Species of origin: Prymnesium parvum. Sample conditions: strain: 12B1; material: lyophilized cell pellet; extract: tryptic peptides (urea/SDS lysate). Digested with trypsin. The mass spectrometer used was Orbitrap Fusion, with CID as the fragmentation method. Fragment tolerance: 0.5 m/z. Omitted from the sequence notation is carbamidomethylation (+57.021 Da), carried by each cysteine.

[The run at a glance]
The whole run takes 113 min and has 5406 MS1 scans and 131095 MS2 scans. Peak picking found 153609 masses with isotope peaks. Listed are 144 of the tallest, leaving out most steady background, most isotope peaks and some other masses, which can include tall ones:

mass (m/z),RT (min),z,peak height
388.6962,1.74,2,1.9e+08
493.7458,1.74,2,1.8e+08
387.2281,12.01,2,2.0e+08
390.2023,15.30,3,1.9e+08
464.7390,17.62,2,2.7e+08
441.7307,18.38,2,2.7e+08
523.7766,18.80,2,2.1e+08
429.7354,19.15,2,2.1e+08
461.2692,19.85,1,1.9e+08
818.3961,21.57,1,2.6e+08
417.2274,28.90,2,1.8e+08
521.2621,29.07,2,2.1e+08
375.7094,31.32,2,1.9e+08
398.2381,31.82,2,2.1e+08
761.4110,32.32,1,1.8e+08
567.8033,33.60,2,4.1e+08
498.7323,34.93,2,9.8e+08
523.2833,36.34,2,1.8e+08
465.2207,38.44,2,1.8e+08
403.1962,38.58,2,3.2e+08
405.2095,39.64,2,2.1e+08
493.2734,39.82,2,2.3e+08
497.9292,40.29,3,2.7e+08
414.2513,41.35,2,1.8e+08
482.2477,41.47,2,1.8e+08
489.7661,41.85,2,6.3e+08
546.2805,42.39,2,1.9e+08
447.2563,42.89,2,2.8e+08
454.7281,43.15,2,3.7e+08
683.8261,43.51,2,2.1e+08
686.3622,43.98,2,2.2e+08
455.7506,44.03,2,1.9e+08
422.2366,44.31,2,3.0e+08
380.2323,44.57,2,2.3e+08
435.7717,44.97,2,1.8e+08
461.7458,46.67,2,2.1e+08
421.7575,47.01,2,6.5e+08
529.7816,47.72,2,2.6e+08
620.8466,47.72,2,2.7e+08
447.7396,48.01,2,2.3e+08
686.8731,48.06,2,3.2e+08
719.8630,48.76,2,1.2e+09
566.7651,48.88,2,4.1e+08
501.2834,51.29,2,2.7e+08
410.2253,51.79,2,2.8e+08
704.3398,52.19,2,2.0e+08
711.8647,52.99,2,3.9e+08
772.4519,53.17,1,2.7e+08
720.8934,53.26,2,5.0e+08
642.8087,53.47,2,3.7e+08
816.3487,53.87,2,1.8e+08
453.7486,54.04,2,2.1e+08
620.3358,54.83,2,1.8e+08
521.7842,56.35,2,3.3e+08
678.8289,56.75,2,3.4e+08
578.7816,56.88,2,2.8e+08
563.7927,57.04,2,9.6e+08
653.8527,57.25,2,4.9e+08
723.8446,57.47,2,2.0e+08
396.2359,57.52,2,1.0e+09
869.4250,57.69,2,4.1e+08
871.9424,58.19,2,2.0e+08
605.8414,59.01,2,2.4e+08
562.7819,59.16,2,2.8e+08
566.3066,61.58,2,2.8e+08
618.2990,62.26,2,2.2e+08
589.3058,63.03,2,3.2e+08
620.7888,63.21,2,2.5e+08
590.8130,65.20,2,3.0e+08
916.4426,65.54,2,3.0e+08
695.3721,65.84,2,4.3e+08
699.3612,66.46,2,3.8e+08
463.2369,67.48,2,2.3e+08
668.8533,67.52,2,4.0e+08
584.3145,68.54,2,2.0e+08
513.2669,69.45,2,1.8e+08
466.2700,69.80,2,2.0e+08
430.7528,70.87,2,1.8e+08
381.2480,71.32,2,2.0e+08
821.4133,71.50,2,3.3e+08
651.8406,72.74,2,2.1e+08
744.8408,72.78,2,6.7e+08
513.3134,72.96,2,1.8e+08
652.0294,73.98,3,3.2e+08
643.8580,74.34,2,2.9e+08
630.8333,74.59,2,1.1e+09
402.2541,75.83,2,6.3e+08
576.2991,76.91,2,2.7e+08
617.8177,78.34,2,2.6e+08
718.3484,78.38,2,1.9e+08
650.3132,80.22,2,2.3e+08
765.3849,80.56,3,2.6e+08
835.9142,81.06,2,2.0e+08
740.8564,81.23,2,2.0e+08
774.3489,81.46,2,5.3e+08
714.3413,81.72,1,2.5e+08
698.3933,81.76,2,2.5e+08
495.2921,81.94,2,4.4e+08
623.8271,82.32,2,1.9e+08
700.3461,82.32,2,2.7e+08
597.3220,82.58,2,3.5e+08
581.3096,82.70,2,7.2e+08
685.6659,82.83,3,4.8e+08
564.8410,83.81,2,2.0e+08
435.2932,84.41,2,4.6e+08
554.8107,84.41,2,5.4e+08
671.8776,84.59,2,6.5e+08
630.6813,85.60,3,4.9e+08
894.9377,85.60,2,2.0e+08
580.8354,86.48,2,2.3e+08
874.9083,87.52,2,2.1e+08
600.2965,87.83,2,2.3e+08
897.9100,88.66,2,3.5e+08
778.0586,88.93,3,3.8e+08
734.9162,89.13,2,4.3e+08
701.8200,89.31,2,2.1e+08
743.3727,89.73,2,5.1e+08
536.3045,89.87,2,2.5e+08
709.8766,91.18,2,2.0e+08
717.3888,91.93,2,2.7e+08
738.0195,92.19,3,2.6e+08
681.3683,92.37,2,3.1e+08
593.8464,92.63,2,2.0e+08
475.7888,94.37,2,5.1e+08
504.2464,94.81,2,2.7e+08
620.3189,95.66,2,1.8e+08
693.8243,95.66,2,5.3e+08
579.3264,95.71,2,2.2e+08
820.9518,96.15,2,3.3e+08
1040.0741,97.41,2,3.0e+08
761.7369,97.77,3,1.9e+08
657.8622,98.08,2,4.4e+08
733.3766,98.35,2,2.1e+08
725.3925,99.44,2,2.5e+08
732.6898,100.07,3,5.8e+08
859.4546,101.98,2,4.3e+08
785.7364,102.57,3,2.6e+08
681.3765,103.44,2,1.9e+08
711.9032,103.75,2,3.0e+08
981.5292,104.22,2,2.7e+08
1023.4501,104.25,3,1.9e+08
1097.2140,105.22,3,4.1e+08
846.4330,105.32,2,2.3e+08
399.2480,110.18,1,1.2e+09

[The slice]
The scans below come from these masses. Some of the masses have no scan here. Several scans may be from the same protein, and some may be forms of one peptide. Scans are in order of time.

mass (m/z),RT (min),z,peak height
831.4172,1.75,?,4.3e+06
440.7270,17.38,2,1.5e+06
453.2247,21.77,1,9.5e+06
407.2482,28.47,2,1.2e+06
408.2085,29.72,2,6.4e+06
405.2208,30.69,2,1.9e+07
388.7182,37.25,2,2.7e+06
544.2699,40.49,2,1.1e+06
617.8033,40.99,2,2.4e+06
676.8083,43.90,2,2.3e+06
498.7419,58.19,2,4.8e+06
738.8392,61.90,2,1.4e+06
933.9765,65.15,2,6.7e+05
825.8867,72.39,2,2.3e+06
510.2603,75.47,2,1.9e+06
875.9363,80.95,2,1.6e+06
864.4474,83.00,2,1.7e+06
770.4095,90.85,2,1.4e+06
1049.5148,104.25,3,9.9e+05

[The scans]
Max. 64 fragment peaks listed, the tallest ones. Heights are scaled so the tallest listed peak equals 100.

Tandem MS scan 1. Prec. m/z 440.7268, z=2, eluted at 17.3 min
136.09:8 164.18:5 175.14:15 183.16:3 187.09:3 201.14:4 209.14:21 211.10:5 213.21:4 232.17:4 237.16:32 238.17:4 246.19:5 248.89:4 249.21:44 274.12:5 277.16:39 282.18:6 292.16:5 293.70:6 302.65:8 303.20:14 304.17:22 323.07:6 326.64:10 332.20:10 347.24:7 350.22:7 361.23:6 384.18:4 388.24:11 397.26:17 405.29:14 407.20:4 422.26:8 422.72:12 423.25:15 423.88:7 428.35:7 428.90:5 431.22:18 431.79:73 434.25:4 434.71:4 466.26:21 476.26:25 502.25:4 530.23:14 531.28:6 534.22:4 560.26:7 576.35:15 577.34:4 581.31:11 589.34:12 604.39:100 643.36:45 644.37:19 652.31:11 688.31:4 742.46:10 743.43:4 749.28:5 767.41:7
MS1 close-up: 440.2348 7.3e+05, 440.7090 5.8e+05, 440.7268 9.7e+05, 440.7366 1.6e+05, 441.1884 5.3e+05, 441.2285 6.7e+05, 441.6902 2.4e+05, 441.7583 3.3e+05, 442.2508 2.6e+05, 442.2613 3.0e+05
Best match: LYQETAR
Confidence in the match: almost certain, 99%
Competing matches: nothing close
Protein: Amidase domain-containing protein (AB1Y20_001665, A0AB34KBI7)
Fragment annotation:
- 136.09: Y immonium
- 175.14: y1
- 246.19: y2
- 249.21: a2
- 277.16: b2
- 302.65: y5^2
- 347.24: y3
- 384.18: y6^2
- 388.24: b3-NH3
- 405.29: b3
- 431.79: p-H2O^2
- 476.26: y4
- 534.22: b4
- 604.39: y5
- 688.31: b6-H2O
- 767.41: y6

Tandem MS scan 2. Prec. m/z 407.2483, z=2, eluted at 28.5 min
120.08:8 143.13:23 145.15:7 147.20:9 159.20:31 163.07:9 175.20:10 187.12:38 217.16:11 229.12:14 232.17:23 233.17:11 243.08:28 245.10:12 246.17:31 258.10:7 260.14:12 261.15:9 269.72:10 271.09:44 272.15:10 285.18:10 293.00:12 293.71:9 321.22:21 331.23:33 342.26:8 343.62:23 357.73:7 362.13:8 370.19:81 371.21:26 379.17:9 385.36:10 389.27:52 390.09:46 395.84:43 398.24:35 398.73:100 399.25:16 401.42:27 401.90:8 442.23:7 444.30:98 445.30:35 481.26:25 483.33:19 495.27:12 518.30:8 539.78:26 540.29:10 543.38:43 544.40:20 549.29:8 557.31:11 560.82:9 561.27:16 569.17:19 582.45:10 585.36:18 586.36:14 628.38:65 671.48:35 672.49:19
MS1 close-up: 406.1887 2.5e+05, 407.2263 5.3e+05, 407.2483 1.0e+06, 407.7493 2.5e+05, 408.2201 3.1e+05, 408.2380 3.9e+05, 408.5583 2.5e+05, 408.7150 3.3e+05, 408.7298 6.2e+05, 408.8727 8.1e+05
Best match: AAGAVIVGR
Confidence in the match: almost certain, 99%
Competing matches: nothing close
Protein: Amidase domain-containing protein (AB1Y20_001665, A0AB34KBI7)
Fragment annotation:
- 143.13: b2
- 175.20: y1
- 232.17: y2
- 271.09: b4
- 331.23: y3
- 342.26: a5
- 370.19: b5
- 371.21: b5 M+1
- 398.24: p-H2O^2
- 444.30: y4
- 445.30: y4 M+1
- 483.33: b6
- 543.38: y5
- 544.40: y5 M+1
- 582.45: b7
- 671.48: y7
- 672.49: y7 M+1

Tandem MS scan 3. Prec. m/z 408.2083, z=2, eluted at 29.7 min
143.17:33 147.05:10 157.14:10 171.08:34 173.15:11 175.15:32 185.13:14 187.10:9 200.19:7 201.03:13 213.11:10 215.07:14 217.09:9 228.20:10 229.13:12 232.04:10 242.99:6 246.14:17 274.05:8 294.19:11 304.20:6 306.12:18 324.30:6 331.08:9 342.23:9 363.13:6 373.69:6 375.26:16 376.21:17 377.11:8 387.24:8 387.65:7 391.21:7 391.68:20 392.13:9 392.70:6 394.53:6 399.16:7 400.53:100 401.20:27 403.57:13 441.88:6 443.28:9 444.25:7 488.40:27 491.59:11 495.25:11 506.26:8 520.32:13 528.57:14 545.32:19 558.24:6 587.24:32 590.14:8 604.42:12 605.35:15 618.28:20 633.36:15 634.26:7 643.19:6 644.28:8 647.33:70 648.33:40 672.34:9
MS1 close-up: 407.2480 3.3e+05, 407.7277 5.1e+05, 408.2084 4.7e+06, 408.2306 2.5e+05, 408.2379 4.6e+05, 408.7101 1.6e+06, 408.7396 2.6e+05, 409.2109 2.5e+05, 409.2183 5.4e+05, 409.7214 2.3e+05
Best match: unidentified

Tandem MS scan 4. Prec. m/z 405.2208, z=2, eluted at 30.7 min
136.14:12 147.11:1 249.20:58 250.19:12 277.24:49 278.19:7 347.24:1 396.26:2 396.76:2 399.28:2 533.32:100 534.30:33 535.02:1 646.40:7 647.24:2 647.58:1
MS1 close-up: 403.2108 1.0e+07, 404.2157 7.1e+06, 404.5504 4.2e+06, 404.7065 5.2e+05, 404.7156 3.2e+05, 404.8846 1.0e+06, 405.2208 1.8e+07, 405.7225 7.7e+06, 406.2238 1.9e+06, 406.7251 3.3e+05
Best match: YLGVETK
Confidence in the match: about even, 60%
Competing matches: nothing close
Protein: Uncharacterized protein (AB1Y20_014840, A0AB34JZN0), if the peptide is right
Fragment annotation:
- 147.11: y1
- 249.20: a2
- 277.24: b2
- 533.32: y5
- 534.30: y5 M+1
- 646.40: y6
- 647.24: y6 M+1

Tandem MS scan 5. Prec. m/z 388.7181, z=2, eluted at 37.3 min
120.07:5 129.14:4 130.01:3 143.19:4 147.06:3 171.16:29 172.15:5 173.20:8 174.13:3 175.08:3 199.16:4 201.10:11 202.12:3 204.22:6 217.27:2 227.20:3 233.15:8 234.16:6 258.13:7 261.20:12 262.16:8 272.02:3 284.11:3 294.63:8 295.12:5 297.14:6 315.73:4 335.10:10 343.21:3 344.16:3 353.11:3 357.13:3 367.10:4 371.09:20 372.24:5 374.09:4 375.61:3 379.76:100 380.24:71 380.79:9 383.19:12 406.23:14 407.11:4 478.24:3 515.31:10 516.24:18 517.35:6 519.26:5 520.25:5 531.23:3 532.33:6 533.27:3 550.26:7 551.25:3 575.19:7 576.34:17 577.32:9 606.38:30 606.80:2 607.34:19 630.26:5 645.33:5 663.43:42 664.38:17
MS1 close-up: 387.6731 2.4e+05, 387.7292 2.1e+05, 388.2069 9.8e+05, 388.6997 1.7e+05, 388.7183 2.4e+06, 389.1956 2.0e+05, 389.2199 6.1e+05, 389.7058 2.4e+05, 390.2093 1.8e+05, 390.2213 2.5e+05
Best match: IGSLAMGK
Confidence in the match: almost certain, 98%
Competing matches: nothing close
Protein: KIF-binding protein (AB1Y20_009454, A0AB34K467)
Fragment annotation:
- 129.14: y1-H2O
- 143.19: a2
- 147.06: y1
- 171.16: b2
- 204.22: y2
- 258.13: b3
- 294.63: y6-H2O^2
- 335.10: y3
- 371.09: b4
- 372.24: b4 M+1
- 379.76: p-H2O^2
- 406.23: y4
- 407.11: y4 M+1
- 519.26: y5
- 606.38: y6
- 630.26: b7
- 645.33: y7-H2O
- 663.43: y7
- 664.38: y7 M+1

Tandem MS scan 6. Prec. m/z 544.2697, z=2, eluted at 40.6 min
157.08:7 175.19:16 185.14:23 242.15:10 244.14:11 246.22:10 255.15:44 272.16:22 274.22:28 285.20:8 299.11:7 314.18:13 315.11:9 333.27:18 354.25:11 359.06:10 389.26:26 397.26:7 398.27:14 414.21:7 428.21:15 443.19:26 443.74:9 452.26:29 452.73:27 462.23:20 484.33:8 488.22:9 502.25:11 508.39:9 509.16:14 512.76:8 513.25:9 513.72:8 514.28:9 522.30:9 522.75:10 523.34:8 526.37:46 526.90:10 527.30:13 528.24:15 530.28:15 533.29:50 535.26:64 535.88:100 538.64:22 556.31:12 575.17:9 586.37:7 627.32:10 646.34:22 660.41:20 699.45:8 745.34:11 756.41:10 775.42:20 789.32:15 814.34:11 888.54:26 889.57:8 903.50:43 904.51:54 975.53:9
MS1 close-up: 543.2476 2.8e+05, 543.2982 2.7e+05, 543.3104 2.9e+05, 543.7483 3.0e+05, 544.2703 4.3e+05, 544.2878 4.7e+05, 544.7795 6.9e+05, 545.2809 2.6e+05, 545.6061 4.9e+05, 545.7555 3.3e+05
Best match: AINEDGVDVR
Confidence in the match: almost certain, 98%
Competing matches: nothing close
Protein: beta-glucosidase (AB1Y20_000073, A0AB34K3L4)
Fragment annotation:
- 175.19: y1
- 185.14: b2
- 274.22: y2
- 299.11: b3
- 389.26: y3
- 428.21: b4
- 452.26: y8^2
- 488.22: y4
- 535.26: p-H2O^2
- 660.41: y6
- 699.45: b7
- 789.32: y7
- 814.34: b8
- 903.50: y8

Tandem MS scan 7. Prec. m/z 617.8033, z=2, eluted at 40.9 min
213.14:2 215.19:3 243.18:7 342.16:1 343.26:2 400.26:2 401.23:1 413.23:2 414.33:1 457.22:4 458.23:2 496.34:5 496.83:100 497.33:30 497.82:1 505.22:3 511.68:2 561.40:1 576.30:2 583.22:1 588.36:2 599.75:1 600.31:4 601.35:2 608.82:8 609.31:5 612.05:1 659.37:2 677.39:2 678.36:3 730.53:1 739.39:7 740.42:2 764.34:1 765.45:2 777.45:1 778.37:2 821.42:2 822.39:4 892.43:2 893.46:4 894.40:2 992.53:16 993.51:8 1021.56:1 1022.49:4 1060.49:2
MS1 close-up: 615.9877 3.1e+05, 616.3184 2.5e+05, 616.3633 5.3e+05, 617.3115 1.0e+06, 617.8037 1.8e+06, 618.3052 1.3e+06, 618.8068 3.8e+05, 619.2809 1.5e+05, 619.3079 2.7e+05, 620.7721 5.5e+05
Best match: IEPGVYAGSGER
Confidence in the match: almost certain, 99%
Competing matches: nothing close
Protein: ribonuclease H (AB1Y20_023563, A0AB34JGM7)
Fragment annotation:
- 215.19: a2
- 243.18: b2
- 496.34: b5
- 496.83: y10^2
- 505.22: y5
- 576.30: y6
- 608.82: p-H2O^2
- 659.37: b6
- 739.39: y7
- 740.42: y7 M+1
- 821.42: y8-NH3
- 992.53: y10
- 993.51: y10 M+1
- 1060.49: b11

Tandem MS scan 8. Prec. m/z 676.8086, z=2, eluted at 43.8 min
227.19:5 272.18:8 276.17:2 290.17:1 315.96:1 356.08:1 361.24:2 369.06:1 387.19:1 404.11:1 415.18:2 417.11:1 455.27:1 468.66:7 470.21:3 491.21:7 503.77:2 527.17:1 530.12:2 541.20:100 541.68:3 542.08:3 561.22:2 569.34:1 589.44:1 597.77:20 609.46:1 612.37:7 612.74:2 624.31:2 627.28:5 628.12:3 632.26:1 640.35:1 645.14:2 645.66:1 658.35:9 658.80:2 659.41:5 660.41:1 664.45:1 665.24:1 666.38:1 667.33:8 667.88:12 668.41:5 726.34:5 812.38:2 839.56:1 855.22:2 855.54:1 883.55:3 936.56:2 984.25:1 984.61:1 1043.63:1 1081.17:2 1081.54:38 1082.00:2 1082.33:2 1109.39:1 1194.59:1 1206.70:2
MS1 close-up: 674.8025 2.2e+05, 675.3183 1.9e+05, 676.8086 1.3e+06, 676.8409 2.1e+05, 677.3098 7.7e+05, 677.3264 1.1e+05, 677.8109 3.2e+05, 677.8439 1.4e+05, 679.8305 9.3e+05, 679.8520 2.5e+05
Best match: SALPEEGQACYK
Confidence in the match: almost certain, 99%
Competing matches: nothing close
Protein: KIF-binding protein (AB1Y20_009454, A0AB34K467)
Fragment annotation:
- 272.18: b3
- 470.21: y3
- 541.20: y4
- 597.77: y10^2
- 624.31: y11-H2O^2
- 627.28: b6
- 628.12: b6 M+1
- 667.33: b7-NH3
- 667.88: p-H2O^2
- 726.34: y6
- 812.38: b8
- 883.55: b9
- 1081.54: y9

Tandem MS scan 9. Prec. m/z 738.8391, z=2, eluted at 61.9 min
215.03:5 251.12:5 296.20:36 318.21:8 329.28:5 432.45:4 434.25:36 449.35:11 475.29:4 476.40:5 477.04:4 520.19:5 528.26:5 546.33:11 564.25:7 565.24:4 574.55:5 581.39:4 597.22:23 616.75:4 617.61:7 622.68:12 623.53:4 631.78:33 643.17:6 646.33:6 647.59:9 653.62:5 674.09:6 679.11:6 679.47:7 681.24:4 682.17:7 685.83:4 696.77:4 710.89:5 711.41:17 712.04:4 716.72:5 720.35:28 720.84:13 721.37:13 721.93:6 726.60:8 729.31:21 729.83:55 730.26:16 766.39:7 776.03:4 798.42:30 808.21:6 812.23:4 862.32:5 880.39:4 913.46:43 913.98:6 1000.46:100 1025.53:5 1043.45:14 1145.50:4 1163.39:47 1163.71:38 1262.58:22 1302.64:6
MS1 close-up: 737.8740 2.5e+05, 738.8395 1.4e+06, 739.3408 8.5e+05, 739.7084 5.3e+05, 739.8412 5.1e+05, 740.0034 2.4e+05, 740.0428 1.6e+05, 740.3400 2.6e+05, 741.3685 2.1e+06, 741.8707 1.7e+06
Best match: ITVYSDSNYCVR
Confidence in the match: almost certain, 99%
Competing matches: nothing close
Protein: ribonuclease H (AB1Y20_023563, A0AB34JGM7)
Fragment annotation:
- 215.03: b2
- 296.20: b3-H2O
- 434.25: y3
- 449.35: a4
- 546.33: b5-H2O
- 564.25: b5
- 597.22: y4
- 631.78: y10^2
- 679.47: b6
- 711.41: y5
- 729.83: p-H2O^2
- 766.39: b7
- 798.42: y6
- 880.39: b8
- 913.46: y7
- 1000.46: y8
- 1025.53: b9-H2O
- 1043.45: b9
- 1145.50: y9-H2O
- 1163.39: y9
- 1262.58: y10
- 1302.64: b11

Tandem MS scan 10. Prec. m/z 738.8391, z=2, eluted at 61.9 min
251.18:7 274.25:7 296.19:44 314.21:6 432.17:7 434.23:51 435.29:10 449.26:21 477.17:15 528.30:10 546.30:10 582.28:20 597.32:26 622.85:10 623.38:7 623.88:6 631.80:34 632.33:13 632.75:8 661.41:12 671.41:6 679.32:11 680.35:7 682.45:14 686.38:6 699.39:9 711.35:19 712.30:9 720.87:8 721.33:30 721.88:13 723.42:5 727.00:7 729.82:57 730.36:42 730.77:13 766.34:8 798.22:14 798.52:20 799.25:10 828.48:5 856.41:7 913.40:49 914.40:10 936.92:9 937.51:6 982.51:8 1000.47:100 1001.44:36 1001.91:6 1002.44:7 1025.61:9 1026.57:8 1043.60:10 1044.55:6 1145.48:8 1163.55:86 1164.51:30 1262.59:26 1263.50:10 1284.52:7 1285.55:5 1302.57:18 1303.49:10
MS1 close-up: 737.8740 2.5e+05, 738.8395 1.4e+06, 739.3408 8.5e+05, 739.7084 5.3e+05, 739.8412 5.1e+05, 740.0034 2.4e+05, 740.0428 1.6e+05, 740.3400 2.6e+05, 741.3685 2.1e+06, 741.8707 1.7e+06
The same precursor as scan 9 and at about the same time. Recurring here: that scan's y4, y5, y6, y7, y8, y9, y10 and y10^2.
Best match: ITVYSDSNYCVR
Confidence in the match: almost certain, 99%
Competing matches: nothing close
Protein: ribonuclease H (AB1Y20_023563, A0AB34JGM7)
Fragment annotation:
- 274.25: y2
- 296.19: b3-H2O
- 314.21: b3
- 434.23: y3
- 435.29: y3 M+1
- 449.26: a4
- 477.17: b4
- 546.30: b5-H2O
- 582.28: y9^2
- 597.32: y4
- 622.85: y10-H2O^2
- 631.80: y10^2
- 661.41: b6-H2O
- 679.32: b6
- 680.35: b6 M+1
- 682.45: y11^2
- 711.35: y5
- 712.30: y5 M+1
- 729.82: p-H2O^2
- 766.34: b7
- 798.52: y6
- 913.40: y7
- 914.40: y7 M+1
- 982.51: y8-H2O
- 1000.47: y8
- 1001.44: y8 M+1
- 1043.60: b9
- 1044.55: b9 M+1
- 1145.48: y9-H2O
- 1163.55: y9
- 1164.51: y9 M+1
- 1262.59: y10
- 1263.50: y10 M+1
- 1284.52: b11-H2O
- 1302.57: b11
- 1303.49: b11 M+1

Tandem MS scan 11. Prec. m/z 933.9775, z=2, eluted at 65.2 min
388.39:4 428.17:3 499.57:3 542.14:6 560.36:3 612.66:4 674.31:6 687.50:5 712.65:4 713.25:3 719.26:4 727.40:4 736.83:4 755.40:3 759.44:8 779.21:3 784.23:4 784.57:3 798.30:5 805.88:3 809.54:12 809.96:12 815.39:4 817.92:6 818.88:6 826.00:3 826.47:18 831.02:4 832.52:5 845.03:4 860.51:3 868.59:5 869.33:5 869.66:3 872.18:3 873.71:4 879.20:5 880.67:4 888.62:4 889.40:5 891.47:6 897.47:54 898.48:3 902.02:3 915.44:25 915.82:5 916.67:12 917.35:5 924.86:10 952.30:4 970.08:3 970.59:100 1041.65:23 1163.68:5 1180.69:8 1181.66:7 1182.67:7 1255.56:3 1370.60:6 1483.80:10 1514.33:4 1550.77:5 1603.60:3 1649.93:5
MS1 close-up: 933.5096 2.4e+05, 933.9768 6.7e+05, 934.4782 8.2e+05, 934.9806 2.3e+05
Best match: VAAAALDDVAPAGGGGDAAVAK
Confidence in the match: highly likely, 90%
Competing matches: nothing close
Protein: N-alpha-acetyltransferase 35, NatC auxiliary subunit (AB1Y20_005798, A0AB34IZW0)
Fragment annotation:
- 388.39: y4
- 809.54: b9-NH3
- 826.47: b9
- 897.47: b10
- 898.48: b10 M+1
- 924.86: p-H2O^2
- 970.59: y12
- 1041.65: y13
- 1370.60: y16
- 1483.80: y17
- 1550.77: b19
- 1649.93: b20

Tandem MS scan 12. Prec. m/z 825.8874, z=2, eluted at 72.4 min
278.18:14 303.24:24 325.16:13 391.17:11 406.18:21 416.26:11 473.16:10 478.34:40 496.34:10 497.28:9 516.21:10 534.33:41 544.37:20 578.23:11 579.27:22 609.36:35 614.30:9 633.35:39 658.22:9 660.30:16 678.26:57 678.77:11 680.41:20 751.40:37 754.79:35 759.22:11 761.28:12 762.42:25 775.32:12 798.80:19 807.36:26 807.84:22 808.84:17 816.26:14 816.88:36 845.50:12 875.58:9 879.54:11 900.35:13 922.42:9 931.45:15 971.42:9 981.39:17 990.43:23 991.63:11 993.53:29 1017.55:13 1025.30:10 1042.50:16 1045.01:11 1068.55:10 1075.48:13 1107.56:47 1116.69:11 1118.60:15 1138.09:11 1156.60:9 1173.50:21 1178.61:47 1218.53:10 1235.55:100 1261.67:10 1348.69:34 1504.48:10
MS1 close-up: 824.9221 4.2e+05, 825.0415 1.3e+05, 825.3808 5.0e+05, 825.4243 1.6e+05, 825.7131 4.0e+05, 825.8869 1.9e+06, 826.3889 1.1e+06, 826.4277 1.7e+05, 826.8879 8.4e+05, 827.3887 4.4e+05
Best match: AACIGANNQAAMSLMK
Confidence in the match: almost certain, 99%
Competing matches: nothing close
Protein: Proteasome subunit alpha type (AB1Y20_010952, A0AB34IQR0)
Fragment annotation:
- 278.18: y2
- 303.24: b3
- 391.17: y3
- 416.26: b4
- 473.16: b5
- 478.34: y4
- 516.21: a6
- 544.37: b6
- 609.36: y5
- 658.22: b7
- 680.41: y6
- 751.40: y7
- 754.79: y14^2
- 816.88: p-H2O^2
- 879.54: y8
- 900.35: b9
- 971.42: b10
- 993.53: y9
- 1042.50: b11
- 1107.56: y10
- 1156.60: b12-NH3
- 1173.50: b12
- 1178.61: y11
- 1235.55: y12
- 1348.69: y13

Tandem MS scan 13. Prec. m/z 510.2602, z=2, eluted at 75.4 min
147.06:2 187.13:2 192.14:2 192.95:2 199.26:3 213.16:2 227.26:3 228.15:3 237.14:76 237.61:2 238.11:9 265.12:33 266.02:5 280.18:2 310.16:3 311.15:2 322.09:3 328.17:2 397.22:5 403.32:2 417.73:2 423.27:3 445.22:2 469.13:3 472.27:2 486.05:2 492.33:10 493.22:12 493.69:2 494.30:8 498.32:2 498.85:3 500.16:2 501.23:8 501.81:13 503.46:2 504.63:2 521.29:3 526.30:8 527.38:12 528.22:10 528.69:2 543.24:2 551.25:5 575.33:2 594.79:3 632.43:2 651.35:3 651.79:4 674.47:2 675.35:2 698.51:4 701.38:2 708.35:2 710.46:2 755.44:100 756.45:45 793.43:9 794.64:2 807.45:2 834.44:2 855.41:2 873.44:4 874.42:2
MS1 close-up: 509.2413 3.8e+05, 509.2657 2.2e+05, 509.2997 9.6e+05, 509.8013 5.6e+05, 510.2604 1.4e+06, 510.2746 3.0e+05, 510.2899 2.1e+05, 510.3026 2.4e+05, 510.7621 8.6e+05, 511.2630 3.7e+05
Best match: TYGFQLYK
Confidence in the match: almost certain, 99%
Competing matches: nothing close
Protein: Proteasome subunit alpha type (AB1Y20_010952, A0AB34IQR0)
Fragment annotation:
- 237.14: a2
- 265.12: b2
- 310.16: y2
- 322.09: b3
- 423.27: y3
- 469.13: b4
- 501.23: p-H2O^2
- 551.25: y4
- 698.51: y5
- 755.44: y6
- 756.45: y6 M+1
- 873.44: b7
- 874.42: b7 M+1

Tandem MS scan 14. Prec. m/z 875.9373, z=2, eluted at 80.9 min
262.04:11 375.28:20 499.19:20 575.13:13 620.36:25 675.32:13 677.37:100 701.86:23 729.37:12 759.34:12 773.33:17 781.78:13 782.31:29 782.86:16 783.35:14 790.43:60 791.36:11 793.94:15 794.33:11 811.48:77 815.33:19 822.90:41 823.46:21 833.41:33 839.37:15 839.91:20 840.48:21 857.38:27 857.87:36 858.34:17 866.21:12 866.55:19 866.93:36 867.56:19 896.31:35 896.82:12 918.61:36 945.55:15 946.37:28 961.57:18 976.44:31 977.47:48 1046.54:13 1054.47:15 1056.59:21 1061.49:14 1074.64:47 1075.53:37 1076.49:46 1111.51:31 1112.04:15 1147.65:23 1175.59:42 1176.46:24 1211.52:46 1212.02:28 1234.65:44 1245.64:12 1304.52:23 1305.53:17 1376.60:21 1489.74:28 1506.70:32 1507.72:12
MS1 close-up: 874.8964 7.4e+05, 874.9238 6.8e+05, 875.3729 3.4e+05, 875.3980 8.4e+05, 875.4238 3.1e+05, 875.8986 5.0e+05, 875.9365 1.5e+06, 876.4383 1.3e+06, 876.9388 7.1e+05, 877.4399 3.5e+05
Best match: SASGTLSTQQIGNMISR
Confidence in the match: almost certain, 99%
Competing matches: nothing close
Protein: Uncharacterized protein (AB1Y20_012409, A0AB34IKF6)
Fragment annotation:
- 262.04: y2
- 375.28: y3
- 499.19: b6-H2O
- 620.36: y5
- 677.37: y6
- 773.33: y7-NH3
- 790.43: y7
- 791.36: y7 M+1
- 815.33: b9-H2O
- 833.41: b9
- 866.93: p-H2O^2
- 918.61: y8
- 961.57: b10
- 1046.54: y9
- 1056.59: b11-H2O
- 1074.64: b11
- 1075.53: b11 M+1
- 1147.65: y10
- 1234.65: y11
- 1245.64: b13
- 1376.60: b14
- 1489.74: b15

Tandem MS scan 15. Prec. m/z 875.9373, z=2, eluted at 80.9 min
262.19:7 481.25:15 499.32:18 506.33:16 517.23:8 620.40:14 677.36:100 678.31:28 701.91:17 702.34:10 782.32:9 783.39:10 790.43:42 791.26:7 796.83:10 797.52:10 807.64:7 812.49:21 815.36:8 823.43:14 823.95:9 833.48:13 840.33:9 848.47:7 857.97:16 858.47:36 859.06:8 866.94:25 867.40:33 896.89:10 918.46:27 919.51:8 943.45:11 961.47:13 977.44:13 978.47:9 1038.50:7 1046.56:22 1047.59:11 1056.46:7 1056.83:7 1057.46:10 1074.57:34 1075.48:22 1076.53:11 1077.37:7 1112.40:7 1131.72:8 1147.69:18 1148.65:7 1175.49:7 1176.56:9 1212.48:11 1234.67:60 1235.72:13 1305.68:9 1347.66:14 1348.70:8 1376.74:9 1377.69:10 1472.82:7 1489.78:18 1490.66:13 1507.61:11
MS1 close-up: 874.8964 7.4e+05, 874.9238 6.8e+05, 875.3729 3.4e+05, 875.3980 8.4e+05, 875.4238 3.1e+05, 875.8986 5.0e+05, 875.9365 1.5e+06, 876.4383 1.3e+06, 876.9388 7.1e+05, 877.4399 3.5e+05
Same precursor as scan 14 and at about the same time. Recurring here: that scan's y2, y5, y6, y7, y8, y9, y10 and y11.
Best match: SASGTLSTQQIGNMISR
Confidence in the match: almost certain, 99%
Competing matches: nothing close
Protein: Uncharacterized protein (AB1Y20_012409, A0AB34IKF6)
Fragment annotation:
- 262.19: y2
- 499.32: b6-H2O
- 506.33: y4
- 517.23: b6
- 620.40: y5
- 677.36: y6
- 678.31: y6 M+1
- 790.43: y7
- 791.26: y7 M+1
- 815.36: b9-H2O
- 833.48: b9
- 867.40: p-H2O^2
- 918.46: y8
- 919.51: y8 M+1
- 943.45: b10-H2O
- 961.47: b10
- 1046.56: y9
- 1047.59: y9 M+1
- 1056.46: b11-H2O
- 1057.46: b11-NH3
- 1074.57: b11
- 1075.48: b11 M+1
- 1131.72: b12
- 1147.69: y10
- 1148.65: y10 M+1
- 1234.67: y11
- 1235.72: y11 M+1
- 1347.66: y12
- 1348.70: y12 M+1
- 1376.74: b14
- 1377.69: b14 M+1
- 1472.82: b15-NH3
- 1489.78: b15
- 1490.66: b15 M+1

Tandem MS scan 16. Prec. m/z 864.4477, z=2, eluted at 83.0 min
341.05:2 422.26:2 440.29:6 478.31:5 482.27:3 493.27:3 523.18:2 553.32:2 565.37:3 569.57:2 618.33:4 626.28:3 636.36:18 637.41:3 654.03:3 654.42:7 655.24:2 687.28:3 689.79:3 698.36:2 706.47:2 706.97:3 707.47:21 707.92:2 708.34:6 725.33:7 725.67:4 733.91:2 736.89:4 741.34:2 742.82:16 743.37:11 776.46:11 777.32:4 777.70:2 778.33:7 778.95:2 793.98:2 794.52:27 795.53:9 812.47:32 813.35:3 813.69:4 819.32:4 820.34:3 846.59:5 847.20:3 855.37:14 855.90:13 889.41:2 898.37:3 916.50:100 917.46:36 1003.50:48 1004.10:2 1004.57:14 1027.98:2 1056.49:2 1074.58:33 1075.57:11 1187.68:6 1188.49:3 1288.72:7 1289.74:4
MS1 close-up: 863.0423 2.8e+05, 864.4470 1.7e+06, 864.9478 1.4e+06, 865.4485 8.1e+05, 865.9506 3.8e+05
Best match: ATAPVTLASPPEDGFVR
Confidence in the match: almost certain, 99%
Competing matches: nothing close
Protein: Uncharacterized protein (AB1Y20_012409, A0AB34IKF6)
Fragment annotation:
- 422.26: b5-H2O
- 440.29: b5
- 478.31: y4
- 636.36: b7-H2O
- 654.42: b7
- 655.24: b7 M+1
- 707.47: b8-H2O
- 725.33: b8
- 742.82: y14^2
- 794.52: b9-H2O
- 795.53: b9-H2O M+1
- 812.47: b9
- 813.35: b9 M+1
- 819.32: y7
- 855.37: p-H2O^2
- 916.50: y8
- 917.46: y8 M+1
- 1003.50: y9
- 1056.49: y10-H2O
- 1074.58: y10
- 1075.57: y10 M+1
- 1187.68: y11
- 1188.49: y11 M+1
- 1288.72: y12

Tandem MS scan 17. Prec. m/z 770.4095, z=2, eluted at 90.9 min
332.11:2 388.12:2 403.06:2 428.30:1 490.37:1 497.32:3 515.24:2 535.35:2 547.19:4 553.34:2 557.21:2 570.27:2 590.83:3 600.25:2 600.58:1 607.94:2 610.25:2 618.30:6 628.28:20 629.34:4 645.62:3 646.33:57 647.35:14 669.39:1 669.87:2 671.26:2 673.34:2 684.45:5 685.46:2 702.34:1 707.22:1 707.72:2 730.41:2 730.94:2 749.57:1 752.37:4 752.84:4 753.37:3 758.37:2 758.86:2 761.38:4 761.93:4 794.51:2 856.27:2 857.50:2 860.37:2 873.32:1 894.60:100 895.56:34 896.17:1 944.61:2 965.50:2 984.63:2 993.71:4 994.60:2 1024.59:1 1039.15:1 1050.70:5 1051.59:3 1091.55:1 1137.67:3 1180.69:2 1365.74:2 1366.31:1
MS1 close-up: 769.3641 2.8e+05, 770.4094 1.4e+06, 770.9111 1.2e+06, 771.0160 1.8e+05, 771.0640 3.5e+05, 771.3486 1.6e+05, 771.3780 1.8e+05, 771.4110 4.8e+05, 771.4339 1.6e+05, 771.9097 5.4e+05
Best match: AMEASGVPLPAELVR
Confidence in the match: almost certain, 99%
Competing matches: nothing close
Protein: Uncharacterized protein (AB1Y20_014840, A0AB34JZN0)
Fragment annotation:
- 497.32: y9^2
- 547.19: b6
- 618.30: a7
- 628.28: b7-H2O
- 646.33: b7
- 647.35: b7 M+1
- 684.45: y6
- 685.46: y6 M+1
- 761.38: p-H2O^2
- 894.60: y8
- 895.56: y8 M+1
- 993.71: y9
- 994.60: y9 M+1
- 1024.59: b11
- 1050.70: y10
- 1051.59: y10 M+1
- 1137.67: y11
- 1365.74: b14

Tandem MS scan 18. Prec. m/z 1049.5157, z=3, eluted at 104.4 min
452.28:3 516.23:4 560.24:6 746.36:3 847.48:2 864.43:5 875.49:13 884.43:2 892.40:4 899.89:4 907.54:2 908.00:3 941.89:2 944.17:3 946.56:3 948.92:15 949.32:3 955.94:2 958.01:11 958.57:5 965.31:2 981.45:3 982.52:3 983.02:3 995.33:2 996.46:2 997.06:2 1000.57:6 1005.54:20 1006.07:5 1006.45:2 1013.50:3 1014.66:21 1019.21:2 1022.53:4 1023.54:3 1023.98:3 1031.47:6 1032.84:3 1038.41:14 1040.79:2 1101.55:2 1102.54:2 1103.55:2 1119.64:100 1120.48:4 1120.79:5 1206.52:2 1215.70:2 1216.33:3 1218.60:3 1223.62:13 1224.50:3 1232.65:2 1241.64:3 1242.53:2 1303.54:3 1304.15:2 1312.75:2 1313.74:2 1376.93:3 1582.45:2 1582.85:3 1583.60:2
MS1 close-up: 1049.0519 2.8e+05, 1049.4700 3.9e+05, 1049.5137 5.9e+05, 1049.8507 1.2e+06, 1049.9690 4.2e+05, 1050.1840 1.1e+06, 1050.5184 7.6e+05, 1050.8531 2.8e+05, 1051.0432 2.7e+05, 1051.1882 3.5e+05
Best match: IAVEQGIDDEVTREEETLPSANGNALTFK
Confidence in the match: highly likely, 90%
Competing matches: nothing close
Protein: ribonuclease H (AB1Y20_023563, A0AB34JGM7)
Fragment annotation:
- 847.48: y8-NH3
- 864.43: y8
- 907.54: b16^2
- 948.92: b17-H2O^2
- 958.01: b17^2
- 1005.54: y10-NH3 or b18-H2O^2
- 1014.66: b18^2
- 1022.53: y10
- 1023.54: y10 M+1
- 1103.55: y20^2
- 1119.64: y11
- 1120.48: y11 M+1
- 1232.65: y12
- 1303.54: y24^2
- 1376.93: b26^2

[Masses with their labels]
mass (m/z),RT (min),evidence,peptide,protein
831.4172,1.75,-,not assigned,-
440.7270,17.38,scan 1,LYQETAR,Amidase domain-containing protein (A0AB34KBI7)
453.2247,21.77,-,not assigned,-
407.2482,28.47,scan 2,AAGAVIVGR,Amidase domain-containing protein (A0AB34KBI7)
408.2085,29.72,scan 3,not assigned,-
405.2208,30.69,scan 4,YLGVETK (uncertain),"Uncharacterized protein (A0AB34JZN0), if the peptide is right"
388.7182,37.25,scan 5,IGSLAMGK,KIF-binding protein (A0AB34K467)
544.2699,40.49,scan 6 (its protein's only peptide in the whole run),AINEDGVDVR,beta-glucosidase (A0AB34K3L4) (rests on one peptide)
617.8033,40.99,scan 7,IEPGVYAGSGER,ribonuclease H (A0AB34JGM7)
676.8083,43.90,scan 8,SALPEEGQACYK,KIF-binding protein (A0AB34K467)
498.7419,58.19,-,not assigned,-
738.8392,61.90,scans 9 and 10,ITVYSDSNYCVR,ribonuclease H (A0AB34JGM7)
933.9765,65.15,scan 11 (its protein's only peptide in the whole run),VAAAALDDVAPAGGGGDAAVAK,"N-alpha-acetyltransferase 35, NatC auxiliary subunit (A0AB34IZW0) (rests on one peptide)"
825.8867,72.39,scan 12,AACIGANNQAAMSLMK,Proteasome subunit alpha type (A0AB34IQR0)
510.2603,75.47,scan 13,TYGFQLYK,Proteasome subunit alpha type (A0AB34IQR0)
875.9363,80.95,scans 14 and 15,SASGTLSTQQIGNMISR,Uncharacterized protein (A0AB34IKF6)
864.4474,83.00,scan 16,ATAPVTLASPPEDGFVR,Uncharacterized protein (A0AB34IKF6)
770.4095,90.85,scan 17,AMEASGVPLPAELVR,Uncharacterized protein (A0AB34JZN0)
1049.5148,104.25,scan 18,IAVEQGIDDEVTREEETLPSANGNALTFK,ribonuclease H (A0AB34JGM7)

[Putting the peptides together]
- Scans 1 and 2: 2 peptides of Amidase domain-containing protein (AB1Y20_001665, A0AB34KBI7). These scans cover residues 69-75 and 137-145 of its 479 residues.
- Scans 5 and 8: 2 peptides of KIF-binding protein (AB1Y20_009454, A0AB34K467). These scans cover residues 44-55 and 144-151 of its 214 residues.
- Scans 7, 9, 10 and 18: 3 peptides of ribonuclease H (AB1Y20_023563, A0AB34JGM7). These scans cover residues 146-174, 252-263 and 333-344 of its 359 residues.
- Scans 12 and 13: 2 peptides of Proteasome subunit alpha type (AB1Y20_010952, A0AB34IQR0). These scans cover residues 142-149 and 161-176 of its 249 residues.
- Scans 14, 15 and 16: 2 peptides of Uncharacterized protein (AB1Y20_012409, A0AB34IKF6). These scans cover residues 56-89 of its 292 residues.